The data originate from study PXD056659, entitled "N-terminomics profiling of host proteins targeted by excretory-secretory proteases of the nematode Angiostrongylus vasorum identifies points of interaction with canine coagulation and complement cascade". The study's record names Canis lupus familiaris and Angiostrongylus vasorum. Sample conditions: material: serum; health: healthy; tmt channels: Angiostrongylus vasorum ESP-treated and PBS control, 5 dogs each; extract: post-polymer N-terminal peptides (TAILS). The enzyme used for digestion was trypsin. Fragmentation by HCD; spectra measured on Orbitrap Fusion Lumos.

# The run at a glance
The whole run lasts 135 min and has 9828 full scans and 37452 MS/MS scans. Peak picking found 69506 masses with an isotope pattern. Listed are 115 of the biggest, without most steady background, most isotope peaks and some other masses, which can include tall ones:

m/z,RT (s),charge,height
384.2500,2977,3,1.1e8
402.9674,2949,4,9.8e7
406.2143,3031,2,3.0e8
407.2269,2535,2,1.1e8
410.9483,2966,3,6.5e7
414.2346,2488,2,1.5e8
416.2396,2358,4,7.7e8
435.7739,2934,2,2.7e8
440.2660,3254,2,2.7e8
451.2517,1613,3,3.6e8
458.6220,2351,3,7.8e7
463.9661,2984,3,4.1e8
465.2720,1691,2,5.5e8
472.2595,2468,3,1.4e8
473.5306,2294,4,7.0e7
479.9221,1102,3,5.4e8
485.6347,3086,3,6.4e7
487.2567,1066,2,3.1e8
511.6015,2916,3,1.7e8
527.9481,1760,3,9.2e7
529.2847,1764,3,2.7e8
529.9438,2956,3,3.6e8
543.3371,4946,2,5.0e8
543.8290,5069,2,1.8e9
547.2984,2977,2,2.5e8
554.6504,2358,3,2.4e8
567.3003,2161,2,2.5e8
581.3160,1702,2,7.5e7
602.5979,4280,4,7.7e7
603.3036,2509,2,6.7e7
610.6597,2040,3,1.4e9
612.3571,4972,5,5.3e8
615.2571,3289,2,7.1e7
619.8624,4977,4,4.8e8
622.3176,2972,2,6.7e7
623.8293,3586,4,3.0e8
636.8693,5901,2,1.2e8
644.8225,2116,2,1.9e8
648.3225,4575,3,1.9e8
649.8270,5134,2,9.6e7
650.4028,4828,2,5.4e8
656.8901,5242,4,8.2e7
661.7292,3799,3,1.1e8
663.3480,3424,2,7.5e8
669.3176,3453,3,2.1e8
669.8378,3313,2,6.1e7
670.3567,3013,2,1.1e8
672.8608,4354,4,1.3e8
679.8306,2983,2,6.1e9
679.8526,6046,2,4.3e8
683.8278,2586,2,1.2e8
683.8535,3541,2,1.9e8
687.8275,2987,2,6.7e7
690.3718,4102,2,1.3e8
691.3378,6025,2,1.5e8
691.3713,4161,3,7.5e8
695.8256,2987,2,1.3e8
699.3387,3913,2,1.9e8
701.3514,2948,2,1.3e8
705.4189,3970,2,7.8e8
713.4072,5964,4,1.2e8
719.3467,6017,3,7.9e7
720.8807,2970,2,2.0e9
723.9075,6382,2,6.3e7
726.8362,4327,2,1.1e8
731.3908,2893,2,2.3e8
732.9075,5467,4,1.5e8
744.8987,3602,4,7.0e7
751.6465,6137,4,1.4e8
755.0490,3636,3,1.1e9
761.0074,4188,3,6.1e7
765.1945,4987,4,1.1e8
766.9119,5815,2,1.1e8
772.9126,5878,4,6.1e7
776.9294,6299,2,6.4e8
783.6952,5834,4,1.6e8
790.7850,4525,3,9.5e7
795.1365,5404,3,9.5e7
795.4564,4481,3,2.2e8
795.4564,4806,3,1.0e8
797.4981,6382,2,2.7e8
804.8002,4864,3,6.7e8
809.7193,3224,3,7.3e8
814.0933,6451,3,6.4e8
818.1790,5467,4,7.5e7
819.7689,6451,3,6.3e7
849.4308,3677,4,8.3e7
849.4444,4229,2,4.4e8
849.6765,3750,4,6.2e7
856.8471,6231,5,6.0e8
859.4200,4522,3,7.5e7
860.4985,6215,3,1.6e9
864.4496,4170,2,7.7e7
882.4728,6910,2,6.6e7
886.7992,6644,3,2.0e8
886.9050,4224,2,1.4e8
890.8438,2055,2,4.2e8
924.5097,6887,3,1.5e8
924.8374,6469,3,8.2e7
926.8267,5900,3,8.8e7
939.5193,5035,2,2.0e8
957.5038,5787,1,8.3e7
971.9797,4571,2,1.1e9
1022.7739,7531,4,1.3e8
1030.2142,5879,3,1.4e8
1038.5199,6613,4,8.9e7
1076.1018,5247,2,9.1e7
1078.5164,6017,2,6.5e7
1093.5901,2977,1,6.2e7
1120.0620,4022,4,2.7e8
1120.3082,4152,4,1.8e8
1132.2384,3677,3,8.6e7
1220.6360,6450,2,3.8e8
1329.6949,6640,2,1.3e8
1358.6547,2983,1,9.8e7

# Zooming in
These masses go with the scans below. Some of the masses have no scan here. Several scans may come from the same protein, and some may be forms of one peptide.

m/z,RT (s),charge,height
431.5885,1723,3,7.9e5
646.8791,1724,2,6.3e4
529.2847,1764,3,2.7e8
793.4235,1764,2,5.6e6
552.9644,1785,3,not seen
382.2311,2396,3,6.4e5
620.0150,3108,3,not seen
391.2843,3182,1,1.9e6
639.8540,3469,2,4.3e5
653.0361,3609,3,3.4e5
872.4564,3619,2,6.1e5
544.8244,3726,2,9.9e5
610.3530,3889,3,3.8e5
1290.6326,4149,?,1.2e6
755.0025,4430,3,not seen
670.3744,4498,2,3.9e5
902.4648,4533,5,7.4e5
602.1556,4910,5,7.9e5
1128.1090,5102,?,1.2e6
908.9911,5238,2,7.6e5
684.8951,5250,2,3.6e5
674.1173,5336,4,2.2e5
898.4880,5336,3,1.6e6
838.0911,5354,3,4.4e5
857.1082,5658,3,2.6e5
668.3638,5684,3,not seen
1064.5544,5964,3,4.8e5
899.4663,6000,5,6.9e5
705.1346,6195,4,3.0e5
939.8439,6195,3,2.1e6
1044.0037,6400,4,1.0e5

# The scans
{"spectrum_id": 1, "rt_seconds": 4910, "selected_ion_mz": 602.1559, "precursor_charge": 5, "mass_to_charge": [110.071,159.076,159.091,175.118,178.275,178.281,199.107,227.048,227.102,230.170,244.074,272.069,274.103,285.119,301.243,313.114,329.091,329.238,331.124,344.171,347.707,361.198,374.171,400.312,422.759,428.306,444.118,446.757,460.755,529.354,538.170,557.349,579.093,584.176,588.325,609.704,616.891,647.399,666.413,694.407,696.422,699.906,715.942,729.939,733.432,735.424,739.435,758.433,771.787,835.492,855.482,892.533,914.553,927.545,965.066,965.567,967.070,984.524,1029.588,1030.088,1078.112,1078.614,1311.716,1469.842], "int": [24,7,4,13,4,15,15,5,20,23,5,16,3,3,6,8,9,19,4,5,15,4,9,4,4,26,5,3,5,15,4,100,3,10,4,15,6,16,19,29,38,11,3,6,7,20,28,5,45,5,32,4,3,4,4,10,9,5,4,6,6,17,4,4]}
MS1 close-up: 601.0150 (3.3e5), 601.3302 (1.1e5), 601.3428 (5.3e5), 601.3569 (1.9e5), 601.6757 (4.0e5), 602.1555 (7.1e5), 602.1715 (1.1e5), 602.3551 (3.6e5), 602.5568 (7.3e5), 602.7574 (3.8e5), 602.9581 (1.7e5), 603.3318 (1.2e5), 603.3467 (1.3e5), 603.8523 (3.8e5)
Matched peaks: 175.118 (y1 +R), 361.198 (y2 +W), 588.325 (y4 +QV), 758.433 (y6 +GL), 855.482 (y7 +P), 984.524 (y8 +E), 699.906 (y10 2+ +GK(+229.16)), 1469.842 (y11 +A), 735.424 (y11 2+), 609.704 (y12 3+ +K(+229.16)), 647.399 (y13 3+ +L), 696.422 (y14 3+ +F), 739.435 (y15 3+ +E), 771.787 (y16 3+ +P), 329.238 (b1 +(+229.16)-V), 428.306 (b2 +V), 557.349 (b3 +E), 694.407 (b4 +H), 347.707 (b4 2+), 460.755 (b6 2+ +PE), 344.171 (y2-NH3), 301.243 (a1), 400.312 (a2), 529.354 (a3), 666.413 (a4), 199.107 (internal-PE-CO), 227.102 (internal-PE), 374.171 (internal-PEF), 110.071 (H immonium), 159.091 (W immonium), 230.170 (intact tag)
First choice: (+229.16)-VVEHPEFLK(+229.16)AGK(+229.16)EPGLQVWR
Conf.: secure

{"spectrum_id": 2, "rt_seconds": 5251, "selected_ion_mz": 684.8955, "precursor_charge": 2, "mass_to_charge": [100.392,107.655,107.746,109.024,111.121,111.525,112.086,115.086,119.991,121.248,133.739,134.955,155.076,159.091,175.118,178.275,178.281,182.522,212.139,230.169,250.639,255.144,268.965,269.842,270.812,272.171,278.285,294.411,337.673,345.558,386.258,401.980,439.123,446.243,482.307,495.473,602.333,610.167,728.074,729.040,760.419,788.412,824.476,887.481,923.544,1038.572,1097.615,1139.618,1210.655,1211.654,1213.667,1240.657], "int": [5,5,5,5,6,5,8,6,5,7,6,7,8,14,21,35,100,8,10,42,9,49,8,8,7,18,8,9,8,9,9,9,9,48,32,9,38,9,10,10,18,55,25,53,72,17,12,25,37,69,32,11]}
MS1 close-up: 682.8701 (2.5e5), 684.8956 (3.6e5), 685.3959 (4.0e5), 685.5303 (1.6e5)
Matched peaks: 175.118 (y1 +R), 272.171 (y2 +P), 482.307 (y4 +PL), 824.476 (y7 +GWV), 923.544 (y8 +V), 1038.572 (y9 +D), 446.243 (b2 +(+229.16)-TD), 602.333 (b4 +VG), 788.412 (b5 +W), 887.481 (b6 +V), 1097.615 (b8 +PL), 255.144 (y2-NH3), 760.419 (a5), 112.086 (R-NH3 immonium), 159.091 (W immonium), 230.169 (intact tag)
First choice: (+229.16)-TDVGWVPLPR
Conf.: secure

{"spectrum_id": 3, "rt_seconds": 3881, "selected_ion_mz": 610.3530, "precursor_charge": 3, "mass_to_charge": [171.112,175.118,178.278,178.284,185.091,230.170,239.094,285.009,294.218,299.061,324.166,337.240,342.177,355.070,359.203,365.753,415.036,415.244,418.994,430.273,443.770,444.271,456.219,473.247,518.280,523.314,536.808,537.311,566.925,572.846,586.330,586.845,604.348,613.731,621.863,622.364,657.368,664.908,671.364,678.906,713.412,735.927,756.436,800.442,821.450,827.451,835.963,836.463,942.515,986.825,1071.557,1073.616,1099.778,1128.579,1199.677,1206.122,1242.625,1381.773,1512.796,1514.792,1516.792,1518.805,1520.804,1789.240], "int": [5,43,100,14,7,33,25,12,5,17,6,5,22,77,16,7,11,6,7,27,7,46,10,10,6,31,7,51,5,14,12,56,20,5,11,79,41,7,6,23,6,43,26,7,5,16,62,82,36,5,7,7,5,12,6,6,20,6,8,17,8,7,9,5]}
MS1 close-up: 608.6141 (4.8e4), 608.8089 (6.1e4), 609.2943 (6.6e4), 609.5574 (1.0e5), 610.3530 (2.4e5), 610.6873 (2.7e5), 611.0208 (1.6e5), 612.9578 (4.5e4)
Matched peaks: 175.118 (y1 +R), 359.203 (y3 +PS), 473.247 (y4 +N), 586.330 (y5 +L), 657.368 (y6 +A), 756.436 (y7 +V), 942.515 (y8 +W), 1071.557 (y9 +E), 1128.579 (y10 +G), 1242.625 (y11 +N), 294.218 (b1 2+ +(+229.16)-K(+229.16)), 444.271 (b4 2+ +NGE), 1073.616 (b5 +W), 537.311 (b5 2+), 586.845 (b6 2+ +V), 622.364 (b7 2+ +A), 678.906 (b8 2+ +L), 735.927 (b9 2+ +N), 342.177 (y3-NH3), 456.219 (y4-NH3), 604.348 (p-H2O 3+), 171.112 (internal-VA), 185.091 (internal-PS), 230.170 (intact tag)
First choice: (+229.16)-K(+229.16)NGEWVALNPSR
Conf.: secure

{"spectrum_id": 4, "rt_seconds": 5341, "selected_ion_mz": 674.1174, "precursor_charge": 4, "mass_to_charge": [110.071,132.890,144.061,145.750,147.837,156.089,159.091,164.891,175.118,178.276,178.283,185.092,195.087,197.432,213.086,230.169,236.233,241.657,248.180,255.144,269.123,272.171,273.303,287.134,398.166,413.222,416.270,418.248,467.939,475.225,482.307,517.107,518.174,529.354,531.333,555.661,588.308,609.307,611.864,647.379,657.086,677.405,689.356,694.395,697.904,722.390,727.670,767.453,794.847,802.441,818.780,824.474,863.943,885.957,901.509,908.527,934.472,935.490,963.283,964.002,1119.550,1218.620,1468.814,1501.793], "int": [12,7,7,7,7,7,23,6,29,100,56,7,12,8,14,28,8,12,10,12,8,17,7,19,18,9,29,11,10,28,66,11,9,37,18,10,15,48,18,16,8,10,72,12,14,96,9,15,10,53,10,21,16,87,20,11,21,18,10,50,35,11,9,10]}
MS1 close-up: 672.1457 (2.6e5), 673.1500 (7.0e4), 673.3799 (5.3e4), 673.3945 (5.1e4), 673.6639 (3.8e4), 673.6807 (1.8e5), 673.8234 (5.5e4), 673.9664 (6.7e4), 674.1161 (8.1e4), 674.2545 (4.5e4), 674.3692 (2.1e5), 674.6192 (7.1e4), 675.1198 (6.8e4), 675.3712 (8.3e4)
Compared with scan 2, this peptide measures about 1324.66 Da heavier. The peaks in common include that scan's y1, y2, y4 and y7.
Matched peaks: 175.118 (y1 +R), 272.171 (y2 +P), 482.307 (y4 +PL), 241.657 (y4 2+), 767.453 (y6 +WV), 824.474 (y7 +G), 418.248 (b2 +(+229.16)-ST), 531.333 (b3 +I), 694.395 (b4 +Y), 611.864 (b7 2+ +GNK(+229.16)), 647.379 (b8 2+ +A), 697.904 (b9 2+ +T), 885.957 (b12 2+ +C(+57.02)TD), 935.490 (b13 2+ +V), 964.002 (b14 2+ +G), 255.144 (y2-NH3), 159.091 (W immonium), 230.169 (intact tag)
First choice: (+229.16)-STIYGNK(+229.16)ATC(+57.02)TDVGWVPLPR
Conf.: secure

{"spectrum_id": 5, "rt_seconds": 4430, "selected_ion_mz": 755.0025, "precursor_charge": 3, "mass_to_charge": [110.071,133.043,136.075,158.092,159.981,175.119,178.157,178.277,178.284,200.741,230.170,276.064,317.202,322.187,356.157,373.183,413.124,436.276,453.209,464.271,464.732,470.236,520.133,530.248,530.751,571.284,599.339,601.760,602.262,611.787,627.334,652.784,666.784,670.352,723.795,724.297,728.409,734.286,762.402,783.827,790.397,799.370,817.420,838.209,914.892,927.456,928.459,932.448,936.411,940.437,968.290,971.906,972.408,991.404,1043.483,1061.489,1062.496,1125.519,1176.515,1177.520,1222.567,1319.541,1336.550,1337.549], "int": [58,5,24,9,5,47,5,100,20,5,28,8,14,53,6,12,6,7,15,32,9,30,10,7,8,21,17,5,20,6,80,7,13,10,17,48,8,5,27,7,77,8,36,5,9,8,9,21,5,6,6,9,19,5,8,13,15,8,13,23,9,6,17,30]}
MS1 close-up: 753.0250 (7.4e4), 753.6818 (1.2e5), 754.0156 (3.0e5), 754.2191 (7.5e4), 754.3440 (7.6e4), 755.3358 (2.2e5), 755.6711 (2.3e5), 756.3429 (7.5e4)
Matched peaks: 175.119 (y1 +R), 373.183 (y3 +S(-18.01)E), 470.236 (y4 +P), 571.284 (y5 +T), 670.352 (y6 +V), 817.420 (y7 +F), 932.448 (y8 +D), 1061.489 (y9 +E), 1176.515 (y10 +D), 1336.550 (y11 +C(+57.02)), 317.202 (b1 +(+229.16)-S), 464.271 (b2 +F), 627.334 (b3 +Y), 790.397 (b4 +Y), 927.456 (b5 +H), 601.760 (b7 2+ +C(+57.02)D), 723.795 (b9 2+ +ED), 158.092 (y1-NH3), 356.157 (y3-NH3), 453.209 (y4-NH3), 1043.483 (y9-H2O), 436.276 (a2), 599.339 (a3), 762.402 (a4), 276.064 (internal-C(+57.02)D), 413.124 (internal-HC(+57.02)D), 520.133 (internal-C(+57.02)DED), 110.071 (H immonium), 133.043 (C(cam) immonium), 136.075 (Y immonium), 230.170 (intact tag), 1062.496 (y9 iso1)
First choice: (+229.16)-SFYYHC(+57.02)DEDFVTPS(-18.01)ER
Conf.: favoured
Close rivals: (+229.16)-SFYYHC(+57.02)DEDFVTPSE(-18.01)R - outside chance
The peaks do not settle the modification site.

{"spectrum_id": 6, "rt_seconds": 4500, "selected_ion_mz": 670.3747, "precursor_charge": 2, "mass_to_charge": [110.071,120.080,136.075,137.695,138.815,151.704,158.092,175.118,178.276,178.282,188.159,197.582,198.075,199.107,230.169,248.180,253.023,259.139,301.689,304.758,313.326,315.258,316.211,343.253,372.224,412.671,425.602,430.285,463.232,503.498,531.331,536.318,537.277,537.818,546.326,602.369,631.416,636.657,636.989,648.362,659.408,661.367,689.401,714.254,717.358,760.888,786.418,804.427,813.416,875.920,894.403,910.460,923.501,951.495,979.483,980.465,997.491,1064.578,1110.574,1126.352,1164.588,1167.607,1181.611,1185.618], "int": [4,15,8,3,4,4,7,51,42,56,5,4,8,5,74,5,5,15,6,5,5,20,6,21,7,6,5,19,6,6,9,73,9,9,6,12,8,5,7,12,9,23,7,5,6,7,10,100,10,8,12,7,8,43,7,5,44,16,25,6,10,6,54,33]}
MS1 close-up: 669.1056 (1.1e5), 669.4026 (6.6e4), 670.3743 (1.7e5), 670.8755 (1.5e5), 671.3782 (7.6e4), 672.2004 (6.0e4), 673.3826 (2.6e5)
Matched peaks: 175.118 (y1 +R), 536.318 (y4 +FIT), 910.460 (y8), 997.491 (y9 +S), 343.253 (b1 +(+229.16)-L), 430.285 (b2 +S), 531.331 (b3 +T), 602.369 (b4 +A), 689.401 (b5 +S), 804.427 (b6 +D), 951.495 (b7 +F), 1064.578 (b8 +I), 158.092 (y1-NH3), 259.139 (y2-NH3), 372.224 (y3-NH3), 979.483 (y9-H2O), 980.465 (y9-NH3), 786.418 (b6-H2O), 315.258 (a1), 923.501 (a7), 661.367 (p-H2O 2+), 120.080 (F immonium), 230.169 (intact tag)
First choice: (+229.16)-LSTASDFITR
Conf.: secure

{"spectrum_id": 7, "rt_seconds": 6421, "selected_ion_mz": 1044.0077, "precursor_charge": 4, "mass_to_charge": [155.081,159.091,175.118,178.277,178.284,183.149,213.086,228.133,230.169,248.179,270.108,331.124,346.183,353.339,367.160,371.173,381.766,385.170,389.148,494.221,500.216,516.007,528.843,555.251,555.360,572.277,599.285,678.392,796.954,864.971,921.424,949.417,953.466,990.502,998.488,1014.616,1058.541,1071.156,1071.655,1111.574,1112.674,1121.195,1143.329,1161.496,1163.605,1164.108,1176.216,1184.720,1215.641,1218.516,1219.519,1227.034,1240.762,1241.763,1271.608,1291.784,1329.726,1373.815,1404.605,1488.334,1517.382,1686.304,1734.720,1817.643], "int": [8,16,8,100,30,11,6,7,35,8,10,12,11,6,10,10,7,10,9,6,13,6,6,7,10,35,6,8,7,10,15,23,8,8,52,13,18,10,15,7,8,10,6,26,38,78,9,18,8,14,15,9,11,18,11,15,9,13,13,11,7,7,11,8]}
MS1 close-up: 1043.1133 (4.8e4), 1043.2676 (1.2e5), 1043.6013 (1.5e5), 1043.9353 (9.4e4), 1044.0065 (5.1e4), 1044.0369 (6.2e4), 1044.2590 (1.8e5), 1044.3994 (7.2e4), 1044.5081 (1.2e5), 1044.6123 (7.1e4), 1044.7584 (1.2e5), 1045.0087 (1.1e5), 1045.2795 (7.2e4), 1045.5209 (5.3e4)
Matched peaks: 175.118 (y1 +R), 346.183 (y3 +NG), 572.277 (y5 +PE), 998.488 (y9), 1111.574 (y10 +L), 1271.608 (y11 +C(+57.02)), 1058.541 (y16 2+), 1163.605 (y18 2+ +PI), 228.133 (b2 +IN), 949.417 (b7), 1161.496 (b9 +PD), 1218.516 (b10 +G), 1404.605 (b11 +W), 1734.720 (b14 +TND), 1686.304 (b26 2+), 555.251 (y5-NH3), 921.424 (a7), 270.108 (internal-PDG), 331.124 (internal-TND), 371.173 (internal-PIC(+57.02)), 389.148 (internal-C(+57.02)EV), 500.216 (internal-PIC(+57.02)E), 599.285 (internal-PIC(+57.02)EV), 159.091 (W immonium), 230.169 (intact tag), 1164.108 (y18 2+ iso1), 1219.519 (b10 iso1)
First choice: INFREC(+57.02)EPDGWTNDIPIC(+57.02)EVVK(+229.16)C(+57.02)LPVTEPENGR
Conf.: probable

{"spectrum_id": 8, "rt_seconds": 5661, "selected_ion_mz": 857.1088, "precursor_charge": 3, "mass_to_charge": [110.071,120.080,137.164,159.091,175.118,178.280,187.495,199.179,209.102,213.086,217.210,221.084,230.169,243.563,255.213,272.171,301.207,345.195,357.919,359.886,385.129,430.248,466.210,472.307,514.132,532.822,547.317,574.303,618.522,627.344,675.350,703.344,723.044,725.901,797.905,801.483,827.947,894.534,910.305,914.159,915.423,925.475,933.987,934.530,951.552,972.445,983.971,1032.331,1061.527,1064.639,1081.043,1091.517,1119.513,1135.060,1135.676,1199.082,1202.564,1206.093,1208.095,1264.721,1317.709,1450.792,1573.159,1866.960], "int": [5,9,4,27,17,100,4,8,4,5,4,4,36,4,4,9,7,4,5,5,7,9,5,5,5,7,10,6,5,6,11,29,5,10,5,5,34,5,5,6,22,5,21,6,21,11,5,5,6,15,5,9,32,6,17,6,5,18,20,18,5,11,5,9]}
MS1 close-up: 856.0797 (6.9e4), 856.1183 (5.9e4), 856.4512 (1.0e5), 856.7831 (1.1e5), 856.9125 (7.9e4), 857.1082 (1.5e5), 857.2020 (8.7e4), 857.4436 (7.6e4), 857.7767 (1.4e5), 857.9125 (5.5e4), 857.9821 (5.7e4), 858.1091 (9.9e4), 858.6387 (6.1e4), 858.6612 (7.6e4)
Matched peaks: 175.118 (y1 +R), 894.534 (y6), 951.552 (y7 +G), 1064.639 (y8 +L), 532.822 (y8 2+), 1135.676 (y9 +A), 1264.721 (y10 +E), 1450.792 (y11 +W), 725.901 (y11 2+), 827.947 (y13 2+ +GF), 1866.960 (y15 +PD), 933.987 (y15 2+), 1135.060 (y19 2+), 301.207 (b1 +(+229.16)-A), 430.248 (b2 +E), 574.303 (b4 +GS), 703.344 (b5 +E), 915.423 (b7 +PD), 972.445 (b8 +G), 1119.513 (b9 +F), 1081.043 (b17 2+), 934.530 (y7-NH3), 925.475 (y15-NH3 2+), 1061.527 (y18-H2O 2+), 675.350 (a5), 1091.517 (a9), 213.086 (internal-PD), 472.307 (internal-GGK(+229.16)), 120.080 (F immonium), 159.091 (W immonium), 230.169 (intact tag)
First choice: (+229.16)-AEGSEPDGFWEALGGK(+229.16)AAYR
Conf.: secure

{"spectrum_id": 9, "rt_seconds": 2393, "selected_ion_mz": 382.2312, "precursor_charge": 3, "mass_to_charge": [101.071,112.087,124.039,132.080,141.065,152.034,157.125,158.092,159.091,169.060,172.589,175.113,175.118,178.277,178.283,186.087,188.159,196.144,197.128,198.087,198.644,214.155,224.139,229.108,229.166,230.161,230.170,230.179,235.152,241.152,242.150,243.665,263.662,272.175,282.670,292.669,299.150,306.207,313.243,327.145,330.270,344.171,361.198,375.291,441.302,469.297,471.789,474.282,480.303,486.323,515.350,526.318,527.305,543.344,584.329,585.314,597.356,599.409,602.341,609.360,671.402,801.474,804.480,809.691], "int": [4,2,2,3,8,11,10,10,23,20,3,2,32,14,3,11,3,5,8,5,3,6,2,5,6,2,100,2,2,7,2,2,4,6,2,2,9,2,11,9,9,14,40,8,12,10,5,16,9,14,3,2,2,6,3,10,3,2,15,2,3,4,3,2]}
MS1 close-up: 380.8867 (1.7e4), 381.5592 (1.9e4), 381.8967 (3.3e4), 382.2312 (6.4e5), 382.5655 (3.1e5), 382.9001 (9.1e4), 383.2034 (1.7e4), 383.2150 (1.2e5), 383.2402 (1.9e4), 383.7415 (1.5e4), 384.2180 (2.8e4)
Matched peaks: 175.118 (y1 +R), 361.198 (y2 +W), 474.282 (y3 +I), 602.341 (y4 +Q), 480.303 (y5 2+ +K(+229.16)), 186.087 (b2 +GQ), 543.344 (b3 +K(+229.16)), 272.175 (b3 2+), 671.402 (b4 +Q), 344.171 (y2-NH3), 172.589 (y2-NH3 2+), 584.329 (y4-H2O), 585.314 (y4-NH3), 471.789 (y5-NH3 2+), 169.060 (b2-NH3), 526.318 (b3-NH3), 263.662 (b3-NH3 2+), 158.092 (a2), 515.350 (a3), 214.155 (internal-QI-CO), 242.150 (internal-QI), 486.323 (internal-QK(+229.16)), 599.409 (internal-K(+229.16)QI), 101.071 (Q immonium), 112.087 (R-NH3 immonium), 159.091 (W immonium), 230.170 (intact tag)
First choice: GQK(+229.16)QIWR
Conf.: secure

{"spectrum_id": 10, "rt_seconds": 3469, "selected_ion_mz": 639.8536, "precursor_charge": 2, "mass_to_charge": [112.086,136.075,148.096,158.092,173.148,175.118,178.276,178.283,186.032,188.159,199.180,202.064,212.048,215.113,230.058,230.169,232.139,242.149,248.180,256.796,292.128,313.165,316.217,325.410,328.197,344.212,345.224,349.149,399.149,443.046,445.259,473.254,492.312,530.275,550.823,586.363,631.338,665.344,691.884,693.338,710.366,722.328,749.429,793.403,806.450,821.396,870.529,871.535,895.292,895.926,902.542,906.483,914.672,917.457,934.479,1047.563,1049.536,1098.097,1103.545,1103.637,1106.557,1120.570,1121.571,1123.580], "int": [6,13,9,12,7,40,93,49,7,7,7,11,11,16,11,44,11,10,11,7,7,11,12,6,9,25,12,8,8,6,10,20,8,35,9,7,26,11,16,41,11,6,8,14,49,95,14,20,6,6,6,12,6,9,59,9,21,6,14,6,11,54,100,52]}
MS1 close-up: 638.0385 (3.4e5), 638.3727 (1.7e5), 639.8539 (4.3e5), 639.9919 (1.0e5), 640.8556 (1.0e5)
Matched peaks: 175.118 (y1 +R), 232.139 (y2 +G), 345.224 (y3 +I), 586.363 (y5 +QL), 749.429 (y6 +Y), 806.450 (y7 +G), 344.212 (b1 +(+229.16)-N), 473.254 (b2 +E), 530.275 (b3 +G), 693.338 (b4 +Y), 821.396 (b5 +Q), 934.479 (b6 +L), 1047.563 (b7 +I), 158.092 (y1-NH3), 215.113 (y2-NH3), 328.197 (y3-NH3), 917.457 (b6-NH3), 316.217 (a1), 445.259 (a2), 665.344 (a4), 793.403 (a5), 906.483 (a6), 631.338 (p-NH3 2+), 242.149 (internal-QL), 292.128 (internal-YQ), 349.149 (internal-GYQ), 112.086 (R-NH3 immonium), 136.075 (Y immonium), 230.169 (intact tag)
First choice: (+229.16)-NEGYQLIGR
Conf.: secure

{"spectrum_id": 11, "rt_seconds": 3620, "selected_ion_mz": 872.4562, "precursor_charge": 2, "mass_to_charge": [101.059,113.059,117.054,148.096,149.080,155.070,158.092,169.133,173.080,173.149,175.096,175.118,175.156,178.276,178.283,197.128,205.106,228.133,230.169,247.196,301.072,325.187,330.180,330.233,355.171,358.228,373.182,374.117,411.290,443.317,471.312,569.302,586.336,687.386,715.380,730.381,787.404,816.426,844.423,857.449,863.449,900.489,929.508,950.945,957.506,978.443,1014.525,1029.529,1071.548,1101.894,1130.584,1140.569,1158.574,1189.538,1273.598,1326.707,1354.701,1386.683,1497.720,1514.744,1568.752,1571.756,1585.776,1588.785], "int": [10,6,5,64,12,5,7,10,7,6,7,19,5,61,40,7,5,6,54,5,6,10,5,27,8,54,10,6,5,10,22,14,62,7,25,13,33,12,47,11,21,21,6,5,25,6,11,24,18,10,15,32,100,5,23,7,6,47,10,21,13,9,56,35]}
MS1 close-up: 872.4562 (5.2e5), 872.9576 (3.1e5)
Matched peaks: 175.118 (y1 +R), 730.381 (y7), 787.404 (y8 +G), 900.489 (y9 +L), 1029.529 (y10 +E), 1273.598 (y12 +DE), 1386.683 (y13 +L), 358.228 (b1 +(+229.16)-Q), 471.312 (b2 +L), 586.336 (b3 +D), 715.380 (b4 +E), 844.423 (b5 +E), 957.506 (b6 +L), 1014.525 (b7 +G), 1071.548 (b8 +G), 1158.574 (b9 +S), 1354.701 (b11 +PV), 158.092 (y1-NH3), 373.182 (y3-NH3), 1140.569 (b9-H2O), 330.233 (a1), 443.317 (a2), 687.386 (a4), 816.426 (a5), 929.508 (a6), 1130.584 (a9), 1326.707 (a11), 863.449 (p-H2O 2+), 169.133 (internal-PV-CO), 197.128 (internal-PV), 228.133 (internal-VQ), 325.187 (internal-PVQ), 374.117 (internal-DEE), 230.169 (intact tag)
First choice: (+229.16)-QLDEELGGSPVQSR
Conf.: secure

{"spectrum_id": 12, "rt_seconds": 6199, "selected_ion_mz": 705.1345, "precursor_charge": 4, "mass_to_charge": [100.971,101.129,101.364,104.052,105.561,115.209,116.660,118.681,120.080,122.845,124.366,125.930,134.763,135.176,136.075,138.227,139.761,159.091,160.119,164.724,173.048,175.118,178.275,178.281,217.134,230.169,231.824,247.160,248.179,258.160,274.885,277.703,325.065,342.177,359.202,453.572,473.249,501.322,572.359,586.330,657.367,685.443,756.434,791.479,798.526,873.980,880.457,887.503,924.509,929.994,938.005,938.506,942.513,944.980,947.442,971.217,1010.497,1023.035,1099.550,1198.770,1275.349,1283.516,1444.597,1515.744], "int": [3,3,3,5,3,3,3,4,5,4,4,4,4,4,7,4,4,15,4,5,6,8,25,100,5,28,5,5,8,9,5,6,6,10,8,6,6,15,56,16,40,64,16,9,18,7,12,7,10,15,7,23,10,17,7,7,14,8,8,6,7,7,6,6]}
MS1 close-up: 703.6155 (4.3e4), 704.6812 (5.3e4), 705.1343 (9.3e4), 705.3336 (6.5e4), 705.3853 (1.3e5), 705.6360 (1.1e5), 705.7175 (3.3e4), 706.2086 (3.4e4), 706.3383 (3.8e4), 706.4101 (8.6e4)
Compared with scan 3, this peptide measures about 988.47 Da heavier. The peaks in common include scan 3's y1, y3, y4, y5, y6, y7 and y8. Shifted by that mass, divided by the ion's charge: scan 3's b4 2+ to 938.506 (b13 2+ here).
Matched peaks: 175.118 (y1 +R), 359.202 (y3 +PS), 473.249 (y4 +N), 586.330 (y5 +L), 657.367 (y6 +A), 756.434 (y7 +V), 942.513 (y8 +W), 880.457 (y13 2+), 944.980 (y14 2+ +E), 1010.497 (y15 2+ +M), 501.322 (b3 +(+229.16)-TLG), 572.359 (b4 +A), 685.443 (b5 +I), 798.526 (b6 +I), 873.980 (b12 2+), 938.506 (b13 2+ +E), 342.177 (y3-NH3), 924.509 (y8-H2O), 929.994 (b13-NH3 2+), 1023.035 (b14-NH3 2+), 104.052 (M immonium), 159.091 (W immonium), 230.169 (intact tag)
First choice: (+229.16)-TLGAIIMEC(+57.02)K(+229.16)NGEWVALNPSR
Conf.: secure

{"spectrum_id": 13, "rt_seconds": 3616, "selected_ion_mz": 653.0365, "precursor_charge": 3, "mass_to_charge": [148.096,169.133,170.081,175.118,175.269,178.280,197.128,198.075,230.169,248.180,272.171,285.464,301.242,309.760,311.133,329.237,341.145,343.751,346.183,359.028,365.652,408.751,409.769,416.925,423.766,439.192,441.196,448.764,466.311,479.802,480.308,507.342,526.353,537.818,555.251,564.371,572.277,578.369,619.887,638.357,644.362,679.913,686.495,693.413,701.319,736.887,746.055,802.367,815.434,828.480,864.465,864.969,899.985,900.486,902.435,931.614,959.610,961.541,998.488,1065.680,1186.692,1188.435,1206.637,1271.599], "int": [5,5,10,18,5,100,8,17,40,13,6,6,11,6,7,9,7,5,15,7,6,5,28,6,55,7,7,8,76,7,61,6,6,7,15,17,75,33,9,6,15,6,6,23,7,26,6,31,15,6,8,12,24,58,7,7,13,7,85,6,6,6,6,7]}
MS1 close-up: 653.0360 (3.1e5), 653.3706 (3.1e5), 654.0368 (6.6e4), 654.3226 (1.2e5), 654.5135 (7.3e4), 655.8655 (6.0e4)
Compared with scan 7, the neutral mass is about 2215.91 Da lighter. The peaks in common include that scan's y1, y3, y5, y9 and y11.
Matched peaks: 175.118 (y1 +R), 346.183 (y3 +NG), 572.277 (y5 +PE), 701.319 (y6 +E), 802.367 (y7 +T), 998.488 (y9 +PV), 1271.599 (y11 +C(+57.02)L), 329.237 (b1 +(+229.16)-V), 686.495 (b2 +K(+229.16)), 343.751 (b2 2+), 423.766 (b3 2+ +C(+57.02)), 959.610 (b4 +L), 480.308 (b4 2+), 578.369 (b6 2+ +PV), 693.413 (b8 2+ +TE), 555.251 (y5-NH3), 619.887 (b7-H2O 2+), 301.242 (a1), 931.614 (a4), 169.133 (internal-PV-CO), 197.128 (internal-PV), 341.145 (internal-PEN), 230.169 (intact tag)
First choice: (+229.16)-VK(+229.16)C(+57.02)LPVTEPENGR
Conf.: secure

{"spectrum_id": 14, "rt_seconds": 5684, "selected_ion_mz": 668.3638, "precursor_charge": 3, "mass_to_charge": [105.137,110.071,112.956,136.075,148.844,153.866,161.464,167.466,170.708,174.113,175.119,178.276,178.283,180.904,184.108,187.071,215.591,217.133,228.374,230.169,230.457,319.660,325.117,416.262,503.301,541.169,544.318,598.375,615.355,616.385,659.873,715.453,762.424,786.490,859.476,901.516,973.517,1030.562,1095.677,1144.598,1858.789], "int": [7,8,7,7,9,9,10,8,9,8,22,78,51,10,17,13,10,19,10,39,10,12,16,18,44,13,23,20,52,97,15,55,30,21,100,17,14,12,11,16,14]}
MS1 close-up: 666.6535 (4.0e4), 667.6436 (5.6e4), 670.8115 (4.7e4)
Matched peaks: 175.119 (y1 +R), 416.262 (y4 +GAL), 544.318 (y5 +Q), 615.355 (y6 +A), 762.424 (y7 +F), 859.476 (y8 +P), 973.517 (y9 +N), 503.301 (b3 +(+229.16)-SVS), 616.385 (b4 +L), 715.453 (b5 +V), 786.490 (b6 +A), 901.516 (b7 +D), 1030.562 (b8 +E), 1144.598 (b9 +N), 598.375 (b4-H2O), 187.071 (internal-AD), 230.169 (intact tag)
First choice: (+229.16)-SVSLVADENPFAQGALR
Conf.: secure

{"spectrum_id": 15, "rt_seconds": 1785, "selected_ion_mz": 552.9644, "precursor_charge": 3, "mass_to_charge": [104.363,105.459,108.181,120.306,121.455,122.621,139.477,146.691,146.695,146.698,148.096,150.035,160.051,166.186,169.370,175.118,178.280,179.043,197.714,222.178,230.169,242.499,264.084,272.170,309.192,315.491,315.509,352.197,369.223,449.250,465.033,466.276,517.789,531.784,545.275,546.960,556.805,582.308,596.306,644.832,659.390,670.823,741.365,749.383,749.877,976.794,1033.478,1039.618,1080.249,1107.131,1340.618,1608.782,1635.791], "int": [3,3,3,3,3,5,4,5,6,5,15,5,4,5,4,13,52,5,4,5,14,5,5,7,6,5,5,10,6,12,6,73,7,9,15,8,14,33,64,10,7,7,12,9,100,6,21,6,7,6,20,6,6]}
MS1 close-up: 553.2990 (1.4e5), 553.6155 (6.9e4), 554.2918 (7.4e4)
Matched peaks: 175.118 (y1 +R), 272.170 (y2 +P), 369.223 (y3 +P), 466.276 (y4 +P), 556.805 (y7 2+ +C(+57.02)K(+229.16)E), 545.275 (b3 +(+229.16)-AED), 531.784 (b5 2+ +C(+57.02)K(+229.16)), 596.306 (b6 2+ +E), 644.832 (b7 2+ +P), 352.197 (y3-NH3), 449.250 (y4-NH3), 546.960 (p-H2O 3+), 230.169 (intact tag)
First choice: (+229.16)-AEDC(+57.02)K(+229.16)EPPPR
Conf.: secure

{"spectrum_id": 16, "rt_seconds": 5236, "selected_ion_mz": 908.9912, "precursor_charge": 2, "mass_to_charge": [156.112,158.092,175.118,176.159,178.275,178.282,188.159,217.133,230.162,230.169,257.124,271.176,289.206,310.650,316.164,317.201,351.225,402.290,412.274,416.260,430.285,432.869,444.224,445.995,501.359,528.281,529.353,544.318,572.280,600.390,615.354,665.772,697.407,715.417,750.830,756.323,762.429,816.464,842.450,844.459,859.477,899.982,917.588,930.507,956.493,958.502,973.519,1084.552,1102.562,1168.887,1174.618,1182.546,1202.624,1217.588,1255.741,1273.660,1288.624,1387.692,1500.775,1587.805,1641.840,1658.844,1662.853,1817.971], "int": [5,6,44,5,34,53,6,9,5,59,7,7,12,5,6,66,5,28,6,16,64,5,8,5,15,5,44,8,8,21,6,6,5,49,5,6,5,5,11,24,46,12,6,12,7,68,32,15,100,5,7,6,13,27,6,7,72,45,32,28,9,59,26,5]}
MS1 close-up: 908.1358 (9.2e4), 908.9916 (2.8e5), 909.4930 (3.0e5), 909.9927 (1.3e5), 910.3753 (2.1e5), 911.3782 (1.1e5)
Relative to scan 14, this peptide measures about 186.10 Da lighter. Shared peaks include scan 14's y1, y4, y5, y6, y7, y8 and y9. Shifted by that mass: scan 14's b3 to 317.201 (b1 here), b4 to 430.285 (b2 here), b5 to 529.353 (b3 here), b6 to 600.390 (b4 here), b7 to 715.417 (b5 here).
Matched peaks: 175.118 (y1 +R), 416.260 (y4 +GAL), 544.318 (y5 +Q), 615.354 (y6 +A), 762.429 (y7 +F), 859.477 (y8 +P), 973.519 (y9 +N), 1102.562 (y10 +E), 1217.588 (y11 +D), 1288.624 (y12 +A), 1387.692 (y13 +V), 1500.775 (y14 +L), 317.201 (b1 +(+229.16)-S), 430.285 (b2 +L), 529.353 (b3 +V), 600.390 (b4 +A), 715.417 (b5 +D), 844.459 (b6 +E), 958.502 (b7 +N), 1202.624 (b9 +PF), 1273.660 (b10 +A), 158.092 (y1-NH3), 271.176 (y2-NH3), 842.450 (y8-NH3), 956.493 (y9-NH3), 1084.552 (y10-H2O), 412.274 (b2-H2O), 697.407 (b5-H2O), 289.206 (a1), 402.290 (a2), 501.359 (a3), 816.464 (a6), 930.507 (a7), 899.982 (p-H2O 2+), 257.124 (internal-AQG), 316.164 (internal-PFA), 444.224 (internal-PFAQ), 572.280 (internal-PFAQGA), 230.169 (intact tag)
First choice: (+229.16)-SLVADENPFAQGALR
Conf.: secure

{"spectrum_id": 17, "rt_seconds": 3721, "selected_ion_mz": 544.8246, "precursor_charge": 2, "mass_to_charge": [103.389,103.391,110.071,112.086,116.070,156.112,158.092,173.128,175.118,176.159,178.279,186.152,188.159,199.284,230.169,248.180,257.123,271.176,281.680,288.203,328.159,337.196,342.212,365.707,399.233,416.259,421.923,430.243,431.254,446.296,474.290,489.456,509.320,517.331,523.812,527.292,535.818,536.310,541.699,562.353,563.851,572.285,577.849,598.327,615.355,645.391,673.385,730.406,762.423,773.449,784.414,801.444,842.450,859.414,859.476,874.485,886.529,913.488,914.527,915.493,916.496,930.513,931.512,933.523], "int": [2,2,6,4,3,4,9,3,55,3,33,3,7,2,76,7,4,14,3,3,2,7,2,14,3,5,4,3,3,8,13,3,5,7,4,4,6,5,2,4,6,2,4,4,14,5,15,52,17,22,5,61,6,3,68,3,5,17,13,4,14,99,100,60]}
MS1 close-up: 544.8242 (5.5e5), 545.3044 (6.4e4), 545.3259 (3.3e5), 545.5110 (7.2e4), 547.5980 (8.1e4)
Relative to scan 16, this peptide measures about 728.33 Da lighter. The peaks in common include scan 16's y1, y4, y6 and y7. Shifted by that mass: that scan's b9 to 474.290 (b2 here).
Matched peaks: 175.118 (y1 +R), 288.203 (y2 +L), 416.259 (y4 +GA), 615.355 (y6 +AQ), 762.423 (y7 +F), 474.290 (b2 +(+229.16)-PF), 673.385 (b4 +AQ), 730.406 (b5 +G), 801.444 (b6 +A), 914.527 (b7 +L), 158.092 (y1-NH3), 271.176 (y2-NH3), 342.212 (y3-NH3), 399.233 (y4-NH3), 527.292 (y5-NH3), 598.327 (y6-NH3), 784.414 (b6-NH3), 446.296 (a2), 517.331 (a3), 645.391 (a4), 773.449 (a6), 886.529 (a7), 535.818 (p-H2O 2+), 536.310 (p-NH3 2+), 257.123 (internal-AQG), 328.159 (internal-AQGA), 112.086 (R-NH3 immonium), 230.169 (intact tag)
First choice: (+229.16)-PFAQGALR
Conf.: secure

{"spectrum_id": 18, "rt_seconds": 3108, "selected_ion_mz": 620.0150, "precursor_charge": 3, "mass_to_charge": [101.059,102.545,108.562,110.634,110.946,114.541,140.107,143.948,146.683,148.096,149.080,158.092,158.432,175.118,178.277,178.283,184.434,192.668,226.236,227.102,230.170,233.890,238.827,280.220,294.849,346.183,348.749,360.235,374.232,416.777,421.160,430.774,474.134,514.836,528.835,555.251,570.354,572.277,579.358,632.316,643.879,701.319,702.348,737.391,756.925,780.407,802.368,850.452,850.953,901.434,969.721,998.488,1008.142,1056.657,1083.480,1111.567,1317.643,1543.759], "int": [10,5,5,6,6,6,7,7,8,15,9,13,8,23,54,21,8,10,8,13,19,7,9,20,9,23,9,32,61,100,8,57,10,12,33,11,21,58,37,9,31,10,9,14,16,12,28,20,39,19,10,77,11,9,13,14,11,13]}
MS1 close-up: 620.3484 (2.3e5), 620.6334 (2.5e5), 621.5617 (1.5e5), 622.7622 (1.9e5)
Against scan 13, this peptide measures about 99.06 Da lighter. Recurring here: scan 13's y1, y3, y5, y6, y7 and y9. Moved by the same mass, divided by the ion's charge: scan 13's b3 2+ to 374.232 (b2 2+ here), b4 2+ to 430.774 (b3 2+ here), b6 2+ to 528.835 (b5 2+ here), b8 2+ to 643.879 (b7 2+ here).
Matched peaks: 175.118 (y1 +R), 346.183 (y3 +NG), 572.277 (y5 +PE), 701.319 (y6 +E), 802.368 (y7 +T), 901.434 (y8 +V), 998.488 (y9 +P), 1111.567 (y10 +L), 374.232 (b2 2+ +(+229.16)-K(+229.16)C(+57.02)), 430.774 (b3 2+ +L), 1056.657 (b5 +PV), 528.835 (b5 2+), 579.358 (b6 2+ +T), 643.879 (b7 2+ +E), 756.925 (b9 2+ +PE), 158.092 (y1-NH3), 555.251 (y5-NH3), 570.354 (b6-H2O 2+), 227.102 (internal-EP), 230.170 (intact tag)
First choice: (+229.16)-K(+229.16)C(+57.02)LPVTEPENGR
Conf.: secure

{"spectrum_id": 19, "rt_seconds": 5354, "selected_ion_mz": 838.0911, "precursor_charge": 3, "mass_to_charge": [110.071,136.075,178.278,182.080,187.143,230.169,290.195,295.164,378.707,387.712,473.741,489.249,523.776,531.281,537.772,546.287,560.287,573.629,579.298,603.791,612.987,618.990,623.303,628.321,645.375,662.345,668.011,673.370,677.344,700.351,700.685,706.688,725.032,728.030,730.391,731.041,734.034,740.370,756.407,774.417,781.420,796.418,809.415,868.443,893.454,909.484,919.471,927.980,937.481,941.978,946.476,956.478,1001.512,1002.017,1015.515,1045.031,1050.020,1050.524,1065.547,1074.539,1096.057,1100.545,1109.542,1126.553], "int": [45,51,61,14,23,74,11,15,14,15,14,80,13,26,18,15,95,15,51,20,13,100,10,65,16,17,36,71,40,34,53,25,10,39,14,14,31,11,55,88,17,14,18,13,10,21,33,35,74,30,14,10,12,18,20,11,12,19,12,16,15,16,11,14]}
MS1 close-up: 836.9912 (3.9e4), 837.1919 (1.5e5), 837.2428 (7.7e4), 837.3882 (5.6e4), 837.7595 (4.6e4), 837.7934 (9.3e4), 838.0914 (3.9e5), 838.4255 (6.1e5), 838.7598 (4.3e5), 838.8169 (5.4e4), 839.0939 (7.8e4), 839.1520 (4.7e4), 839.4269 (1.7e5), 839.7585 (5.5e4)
Matched peaks: 182.080 (y1 +Y), 295.164 (y2 +I), 489.249 (b3 +(+229.16)-SGD), 560.287 (b4 +A), 673.370 (b5 +I), 774.417 (b6 +T), 937.481 (b7 +Y), 1074.539 (b8 +H), 537.772 (b8 2+), 796.418 (b10 2+ +C(+57.02)K(+229.16)), 868.443 (b12 2+ +SG), 941.978 (b13 2+ +F), 1015.515 (b14 2+ +F), 1109.542 (b16 2+ +ST), 756.407 (b6-H2O), 919.471 (b7-H2O), 1050.020 (b15-H2O 2+), 1050.524 (b15-NH3 2+), 1100.545 (b16-H2O 2+), 645.375 (a5), 909.484 (a7), 662.345 (internal-C(+57.02)K(+229.16)SG), 110.071 (H immonium), 136.075 (Y immonium), 230.169 (intact tag)
First choice: (+229.16)-SGDAITYHC(+57.02)K(+229.16)SGFFSTIY
Conf.: secure

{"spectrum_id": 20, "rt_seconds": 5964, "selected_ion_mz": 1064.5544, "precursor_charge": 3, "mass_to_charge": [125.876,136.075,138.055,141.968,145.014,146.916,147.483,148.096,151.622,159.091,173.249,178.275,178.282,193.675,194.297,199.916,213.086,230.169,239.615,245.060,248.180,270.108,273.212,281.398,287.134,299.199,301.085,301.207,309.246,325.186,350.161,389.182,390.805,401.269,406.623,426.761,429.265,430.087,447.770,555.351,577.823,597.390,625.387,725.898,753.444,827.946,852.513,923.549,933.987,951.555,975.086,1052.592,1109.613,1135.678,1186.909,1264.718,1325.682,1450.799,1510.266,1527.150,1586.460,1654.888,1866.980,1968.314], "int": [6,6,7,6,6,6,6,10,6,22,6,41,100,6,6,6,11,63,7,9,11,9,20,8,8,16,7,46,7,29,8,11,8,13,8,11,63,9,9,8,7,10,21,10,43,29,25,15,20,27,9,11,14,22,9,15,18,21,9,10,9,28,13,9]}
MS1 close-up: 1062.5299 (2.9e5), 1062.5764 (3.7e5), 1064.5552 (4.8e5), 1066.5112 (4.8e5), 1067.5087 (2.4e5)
Compared with scan 8, the neutral mass is about 622.34 Da heavier. The peaks in common include scan 8's y7, y9, y10, y11, y11 2+, y13 2+, y15 and y15 2+. Shifted by that mass: scan 8's b2 to 1052.592 (b8 here), b5 to 1325.682 (b11 here).
Matched peaks: 447.770 (y6 2+), 951.555 (y7 +G), 1135.678 (y9 +AL), 1264.718 (y10 +E), 1450.799 (y11 +W), 725.898 (y11 2+), 1654.888 (y13 +GF), 827.946 (y13 2+), 1866.980 (y15 +PD), 933.987 (y15 2+), 301.207 (b1 +(+229.16)-A), 429.265 (b2 +Q), 625.387 (b4 +PV), 753.444 (b5 +Q), 852.513 (b6 +V), 923.549 (b7 +A), 1052.592 (b8 +E), 1109.613 (b9 +G), 1325.682 (b11 +SE), 273.212 (a1), 401.269 (a2), 597.390 (a4), 213.086 (internal-PD), 270.108 (internal-PDG), 325.186 (internal-QPV), 136.075 (Y immonium), 159.091 (W immonium), 230.169 (intact tag)
First choice: (+229.16)-AQPVQVAEGSEPDGFWEALGGK(+229.16)AAYR
Conf.: secure

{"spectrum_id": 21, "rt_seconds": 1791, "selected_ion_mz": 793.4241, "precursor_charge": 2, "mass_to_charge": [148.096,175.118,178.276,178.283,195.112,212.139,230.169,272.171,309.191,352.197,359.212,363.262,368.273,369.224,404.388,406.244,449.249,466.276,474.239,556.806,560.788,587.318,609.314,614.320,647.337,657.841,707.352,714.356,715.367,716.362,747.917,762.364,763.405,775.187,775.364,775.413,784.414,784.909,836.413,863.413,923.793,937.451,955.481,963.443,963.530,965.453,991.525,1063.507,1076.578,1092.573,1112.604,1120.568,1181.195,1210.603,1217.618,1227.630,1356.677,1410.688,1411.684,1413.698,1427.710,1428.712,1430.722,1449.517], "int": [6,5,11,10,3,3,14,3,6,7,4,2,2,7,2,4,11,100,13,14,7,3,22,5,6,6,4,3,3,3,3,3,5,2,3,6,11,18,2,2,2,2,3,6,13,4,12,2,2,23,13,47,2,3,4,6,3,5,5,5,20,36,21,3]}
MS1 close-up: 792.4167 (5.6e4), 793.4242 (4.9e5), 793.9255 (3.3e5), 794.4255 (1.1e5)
Against scan 15, this peptide measures about 71.04 Da lighter. Shared peaks include that scan's y1, y2, y3, y4 and y7 2+. Moved by the same mass, divided by the ion's charge: that scan's b3 to 474.239 (b2 here), b6 2+ to 560.788 (b5 2+ here), b7 2+ to 609.314 (b6 2+ here).
Matched peaks: 175.118 (y1 +R), 272.171 (y2 +P), 369.224 (y3 +P), 466.276 (y4 +P), 1112.604 (y7 +C(+57.02)K(+229.16)E), 556.806 (y7 2+), 1227.630 (y8 +D), 614.320 (y8 2+), 359.212 (b1 +(+229.16)-E), 474.239 (b2 +D), 991.525 (b4 +C(+57.02)K(+229.16)), 1120.568 (b5 +E), 560.788 (b5 2+), 1217.618 (b6 +P), 609.314 (b6 2+), 657.841 (b7 2+ +P), 352.197 (y3-NH3), 449.249 (y4-NH3), 1210.603 (y8-NH3), 963.530 (a4), 1092.573 (a5), 784.414 (p-H2O 2+), 784.909 (p-NH3 2+), 195.112 (internal-PP), 647.337 (internal-C(+57.02)K(+229.16)E), 762.364 (internal-DC(+57.02)K(+229.16)E), 230.169 (intact tag)
First choice: (+229.16)-EDC(+57.02)K(+229.16)EPPPR
Conf.: secure

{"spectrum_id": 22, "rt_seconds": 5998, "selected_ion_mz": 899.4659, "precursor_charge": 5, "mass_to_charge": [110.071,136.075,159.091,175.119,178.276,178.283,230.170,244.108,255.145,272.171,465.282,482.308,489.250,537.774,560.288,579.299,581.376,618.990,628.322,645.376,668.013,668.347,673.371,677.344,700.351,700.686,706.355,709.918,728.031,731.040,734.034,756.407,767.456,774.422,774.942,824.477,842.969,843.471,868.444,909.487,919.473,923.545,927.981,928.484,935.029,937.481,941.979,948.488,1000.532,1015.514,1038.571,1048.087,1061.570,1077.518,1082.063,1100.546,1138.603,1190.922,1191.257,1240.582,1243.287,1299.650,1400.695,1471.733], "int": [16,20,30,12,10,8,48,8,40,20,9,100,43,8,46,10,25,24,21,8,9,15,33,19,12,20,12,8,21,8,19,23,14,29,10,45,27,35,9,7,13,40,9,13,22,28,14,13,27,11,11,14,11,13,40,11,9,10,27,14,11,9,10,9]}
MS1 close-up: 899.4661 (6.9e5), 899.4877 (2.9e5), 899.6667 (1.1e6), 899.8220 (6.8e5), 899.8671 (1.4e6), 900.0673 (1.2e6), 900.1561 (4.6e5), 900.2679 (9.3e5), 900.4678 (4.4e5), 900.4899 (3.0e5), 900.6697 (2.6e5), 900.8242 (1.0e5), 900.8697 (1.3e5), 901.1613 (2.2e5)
Compared with scan 4, this peptide measures about 1799.85 Da heavier. The peaks in common include that scan's y1, y2, y4, y6 and y7.
Matched peaks: 175.119 (y1 +R), 272.171 (y2 +P), 482.308 (y4 +PL), 581.376 (y5 +V), 767.456 (y6 +W), 824.477 (y7 +G), 923.545 (y8 +V), 1038.571 (y9 +D), 1299.650 (y11 +C(+57.02)T), 1400.695 (y12 +T), 1471.733 (y13 +A), 1000.532 (y16 2+ +GNK(+229.16)), 1082.063 (y17 2+ +Y), 1138.603 (y18 2+ +I), 489.250 (b3 +(+229.16)-SGD), 560.288 (b4 +A), 673.371 (b5 +I), 774.422 (b6 +T), 937.481 (b7 +Y), 537.774 (b8 2+ +H), 868.444 (b12 2+), 579.299 (b12 3+), 941.979 (b13 2+ +F), 628.322 (b13 3+), 1015.514 (b14 2+ +F), 677.344 (b14 3+), 706.355 (b15 3+ +S), 1190.922 (b26 3+), 255.145 (y2-NH3), 465.282 (y4-NH3), 756.407 (b6-H2O), 919.473 (b7-H2O), 1100.546 (b16-H2O 2+), 645.376 (a5), 909.487 (a7), 244.108 (internal-GW), 110.071 (H immonium), 136.075 (Y immonium), 159.091 (W immonium), 230.170 (intact tag), 1191.257 (b26 3+ iso1)
First choice: (+229.16)-SGDAITYHC(+57.02)K(+229.16)SGFFSTIYGNK(+229.16)ATC(+57.02)TDVGWVPLPR
Conf.: secure

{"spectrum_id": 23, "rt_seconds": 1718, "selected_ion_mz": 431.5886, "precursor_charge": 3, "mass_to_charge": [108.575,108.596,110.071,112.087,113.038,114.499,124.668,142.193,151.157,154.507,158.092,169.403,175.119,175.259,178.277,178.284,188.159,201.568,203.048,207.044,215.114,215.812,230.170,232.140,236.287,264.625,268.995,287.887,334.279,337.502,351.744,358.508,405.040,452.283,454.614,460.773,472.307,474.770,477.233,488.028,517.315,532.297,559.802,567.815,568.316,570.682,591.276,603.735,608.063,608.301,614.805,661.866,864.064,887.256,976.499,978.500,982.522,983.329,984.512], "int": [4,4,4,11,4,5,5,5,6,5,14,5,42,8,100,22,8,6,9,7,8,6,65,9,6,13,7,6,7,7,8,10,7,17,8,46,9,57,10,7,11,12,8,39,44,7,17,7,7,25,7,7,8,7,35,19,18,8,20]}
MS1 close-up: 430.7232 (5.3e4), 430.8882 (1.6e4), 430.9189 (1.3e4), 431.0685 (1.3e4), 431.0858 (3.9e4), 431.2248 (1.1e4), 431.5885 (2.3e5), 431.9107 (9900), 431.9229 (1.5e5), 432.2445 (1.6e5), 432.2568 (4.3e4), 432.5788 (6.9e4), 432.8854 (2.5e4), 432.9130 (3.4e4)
Matched peaks: 175.119 (y1 +R), 232.140 (y2 +G), 351.744 (y4 2+ +K(+229.16)I), 452.283 (y6 2+ +SN), 477.233 (b2 +(+229.16)-C(+57.02)S), 591.276 (b3 +N), 474.770 (b4 2+ +K(+229.16)), 158.092 (y1-NH3), 215.114 (y2-NH3), 112.087 (R-NH3 immonium), 230.170 (intact tag)
First choice: (+229.16)-C(+57.02)SNK(+229.16)IGR
Conf.: secure

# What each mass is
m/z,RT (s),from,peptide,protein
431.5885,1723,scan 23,(+229.16)-C(+57.02)SNK(+229.16)IGR,GSN
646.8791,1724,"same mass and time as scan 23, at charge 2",(+229.16)-C(+57.02)SNK(+229.16)IGR,GSN
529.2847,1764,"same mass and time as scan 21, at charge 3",(+229.16)-EDC(+57.02)K(+229.16)EPPPR,CFH
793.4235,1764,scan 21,(+229.16)-EDC(+57.02)K(+229.16)EPPPR,CFH
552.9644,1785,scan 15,(+229.16)-AEDC(+57.02)K(+229.16)EPPPR,CFH
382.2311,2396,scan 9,GQK(+229.16)QIWR,GSN
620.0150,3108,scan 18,(+229.16)-K(+229.16)C(+57.02)LPVTEPENGR,CFH
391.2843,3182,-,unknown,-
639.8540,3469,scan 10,(+229.16)-NEGYQLIGR,CFH
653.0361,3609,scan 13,(+229.16)-VK(+229.16)C(+57.02)LPVTEPENGR,CFH
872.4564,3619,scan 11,(+229.16)-QLDEELGGSPVQSR,GSN
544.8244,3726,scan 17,(+229.16)-PFAQGALR,GSN
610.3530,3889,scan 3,(+229.16)-K(+229.16)NGEWVALNPSR,CFH
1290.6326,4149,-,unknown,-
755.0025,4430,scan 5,(+229.16)-SFYYHC(+57.02)DEDFVTPS(-18.01)ER (site uncertain),CFH
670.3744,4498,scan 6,(+229.16)-LSTASDFITR,GSN
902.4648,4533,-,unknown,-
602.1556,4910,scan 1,(+229.16)-VVEHPEFLK(+229.16)AGK(+229.16)EPGLQVWR,GSN
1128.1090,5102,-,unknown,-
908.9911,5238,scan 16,(+229.16)-SLVADENPFAQGALR,GSN
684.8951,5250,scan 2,(+229.16)-TDVGWVPLPR,CFH
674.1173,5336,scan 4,(+229.16)-STIYGNK(+229.16)ATC(+57.02)TDVGWVPLPR,CFH
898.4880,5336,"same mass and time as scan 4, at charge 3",(+229.16)-STIYGNK(+229.16)ATC(+57.02)TDVGWVPLPR,CFH
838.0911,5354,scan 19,(+229.16)-SGDAITYHC(+57.02)K(+229.16)SGFFSTIY,CFH
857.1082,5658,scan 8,(+229.16)-AEGSEPDGFWEALGGK(+229.16)AAYR,GSN
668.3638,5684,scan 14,(+229.16)-SVSLVADENPFAQGALR,GSN
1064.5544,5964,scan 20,(+229.16)-AQPVQVAEGSEPDGFWEALGGK(+229.16)AAYR,GSN
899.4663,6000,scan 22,(+229.16)-SGDAITYHC(+57.02)K(+229.16)SGFFSTIYGNK(+229.16)ATC(+57.02)TDVGWVPLPR,CFH
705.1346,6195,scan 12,(+229.16)-TLGAIIMEC(+57.02)K(+229.16)NGEWVALNPSR,CFH
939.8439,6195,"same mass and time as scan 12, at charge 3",(+229.16)-TLGAIIMEC(+57.02)K(+229.16)NGEWVALNPSR,CFH
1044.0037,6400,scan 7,INFREC(+57.02)EPDGWTNDIPIC(+57.02)EVVK(+229.16)C(+57.02)LPVTEPENGR,CFH

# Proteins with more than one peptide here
- Scans 1, 6, 8, 9, 11, 14, 16, 17, 20 and 23: 10 peptides of Gelsolin (GSN, A0A8I3P0N3, Canis lupus). These scans cover residues 142-161, 400-416, 448-457, 534-540, 601-614, 716-741 and 761-767 of its 871 residues.
- Scans 2, 3, 4, 5, 7, 10, 12, 13, 15, 18, 19, 21 and 22: 13 peptides of Complement factor H (CFH, A0A8C0S2A6, Canis lupus). These scans cover residues 18-27, 58-78, 115-156, 286-319 and 350-365 of its 1233 residues.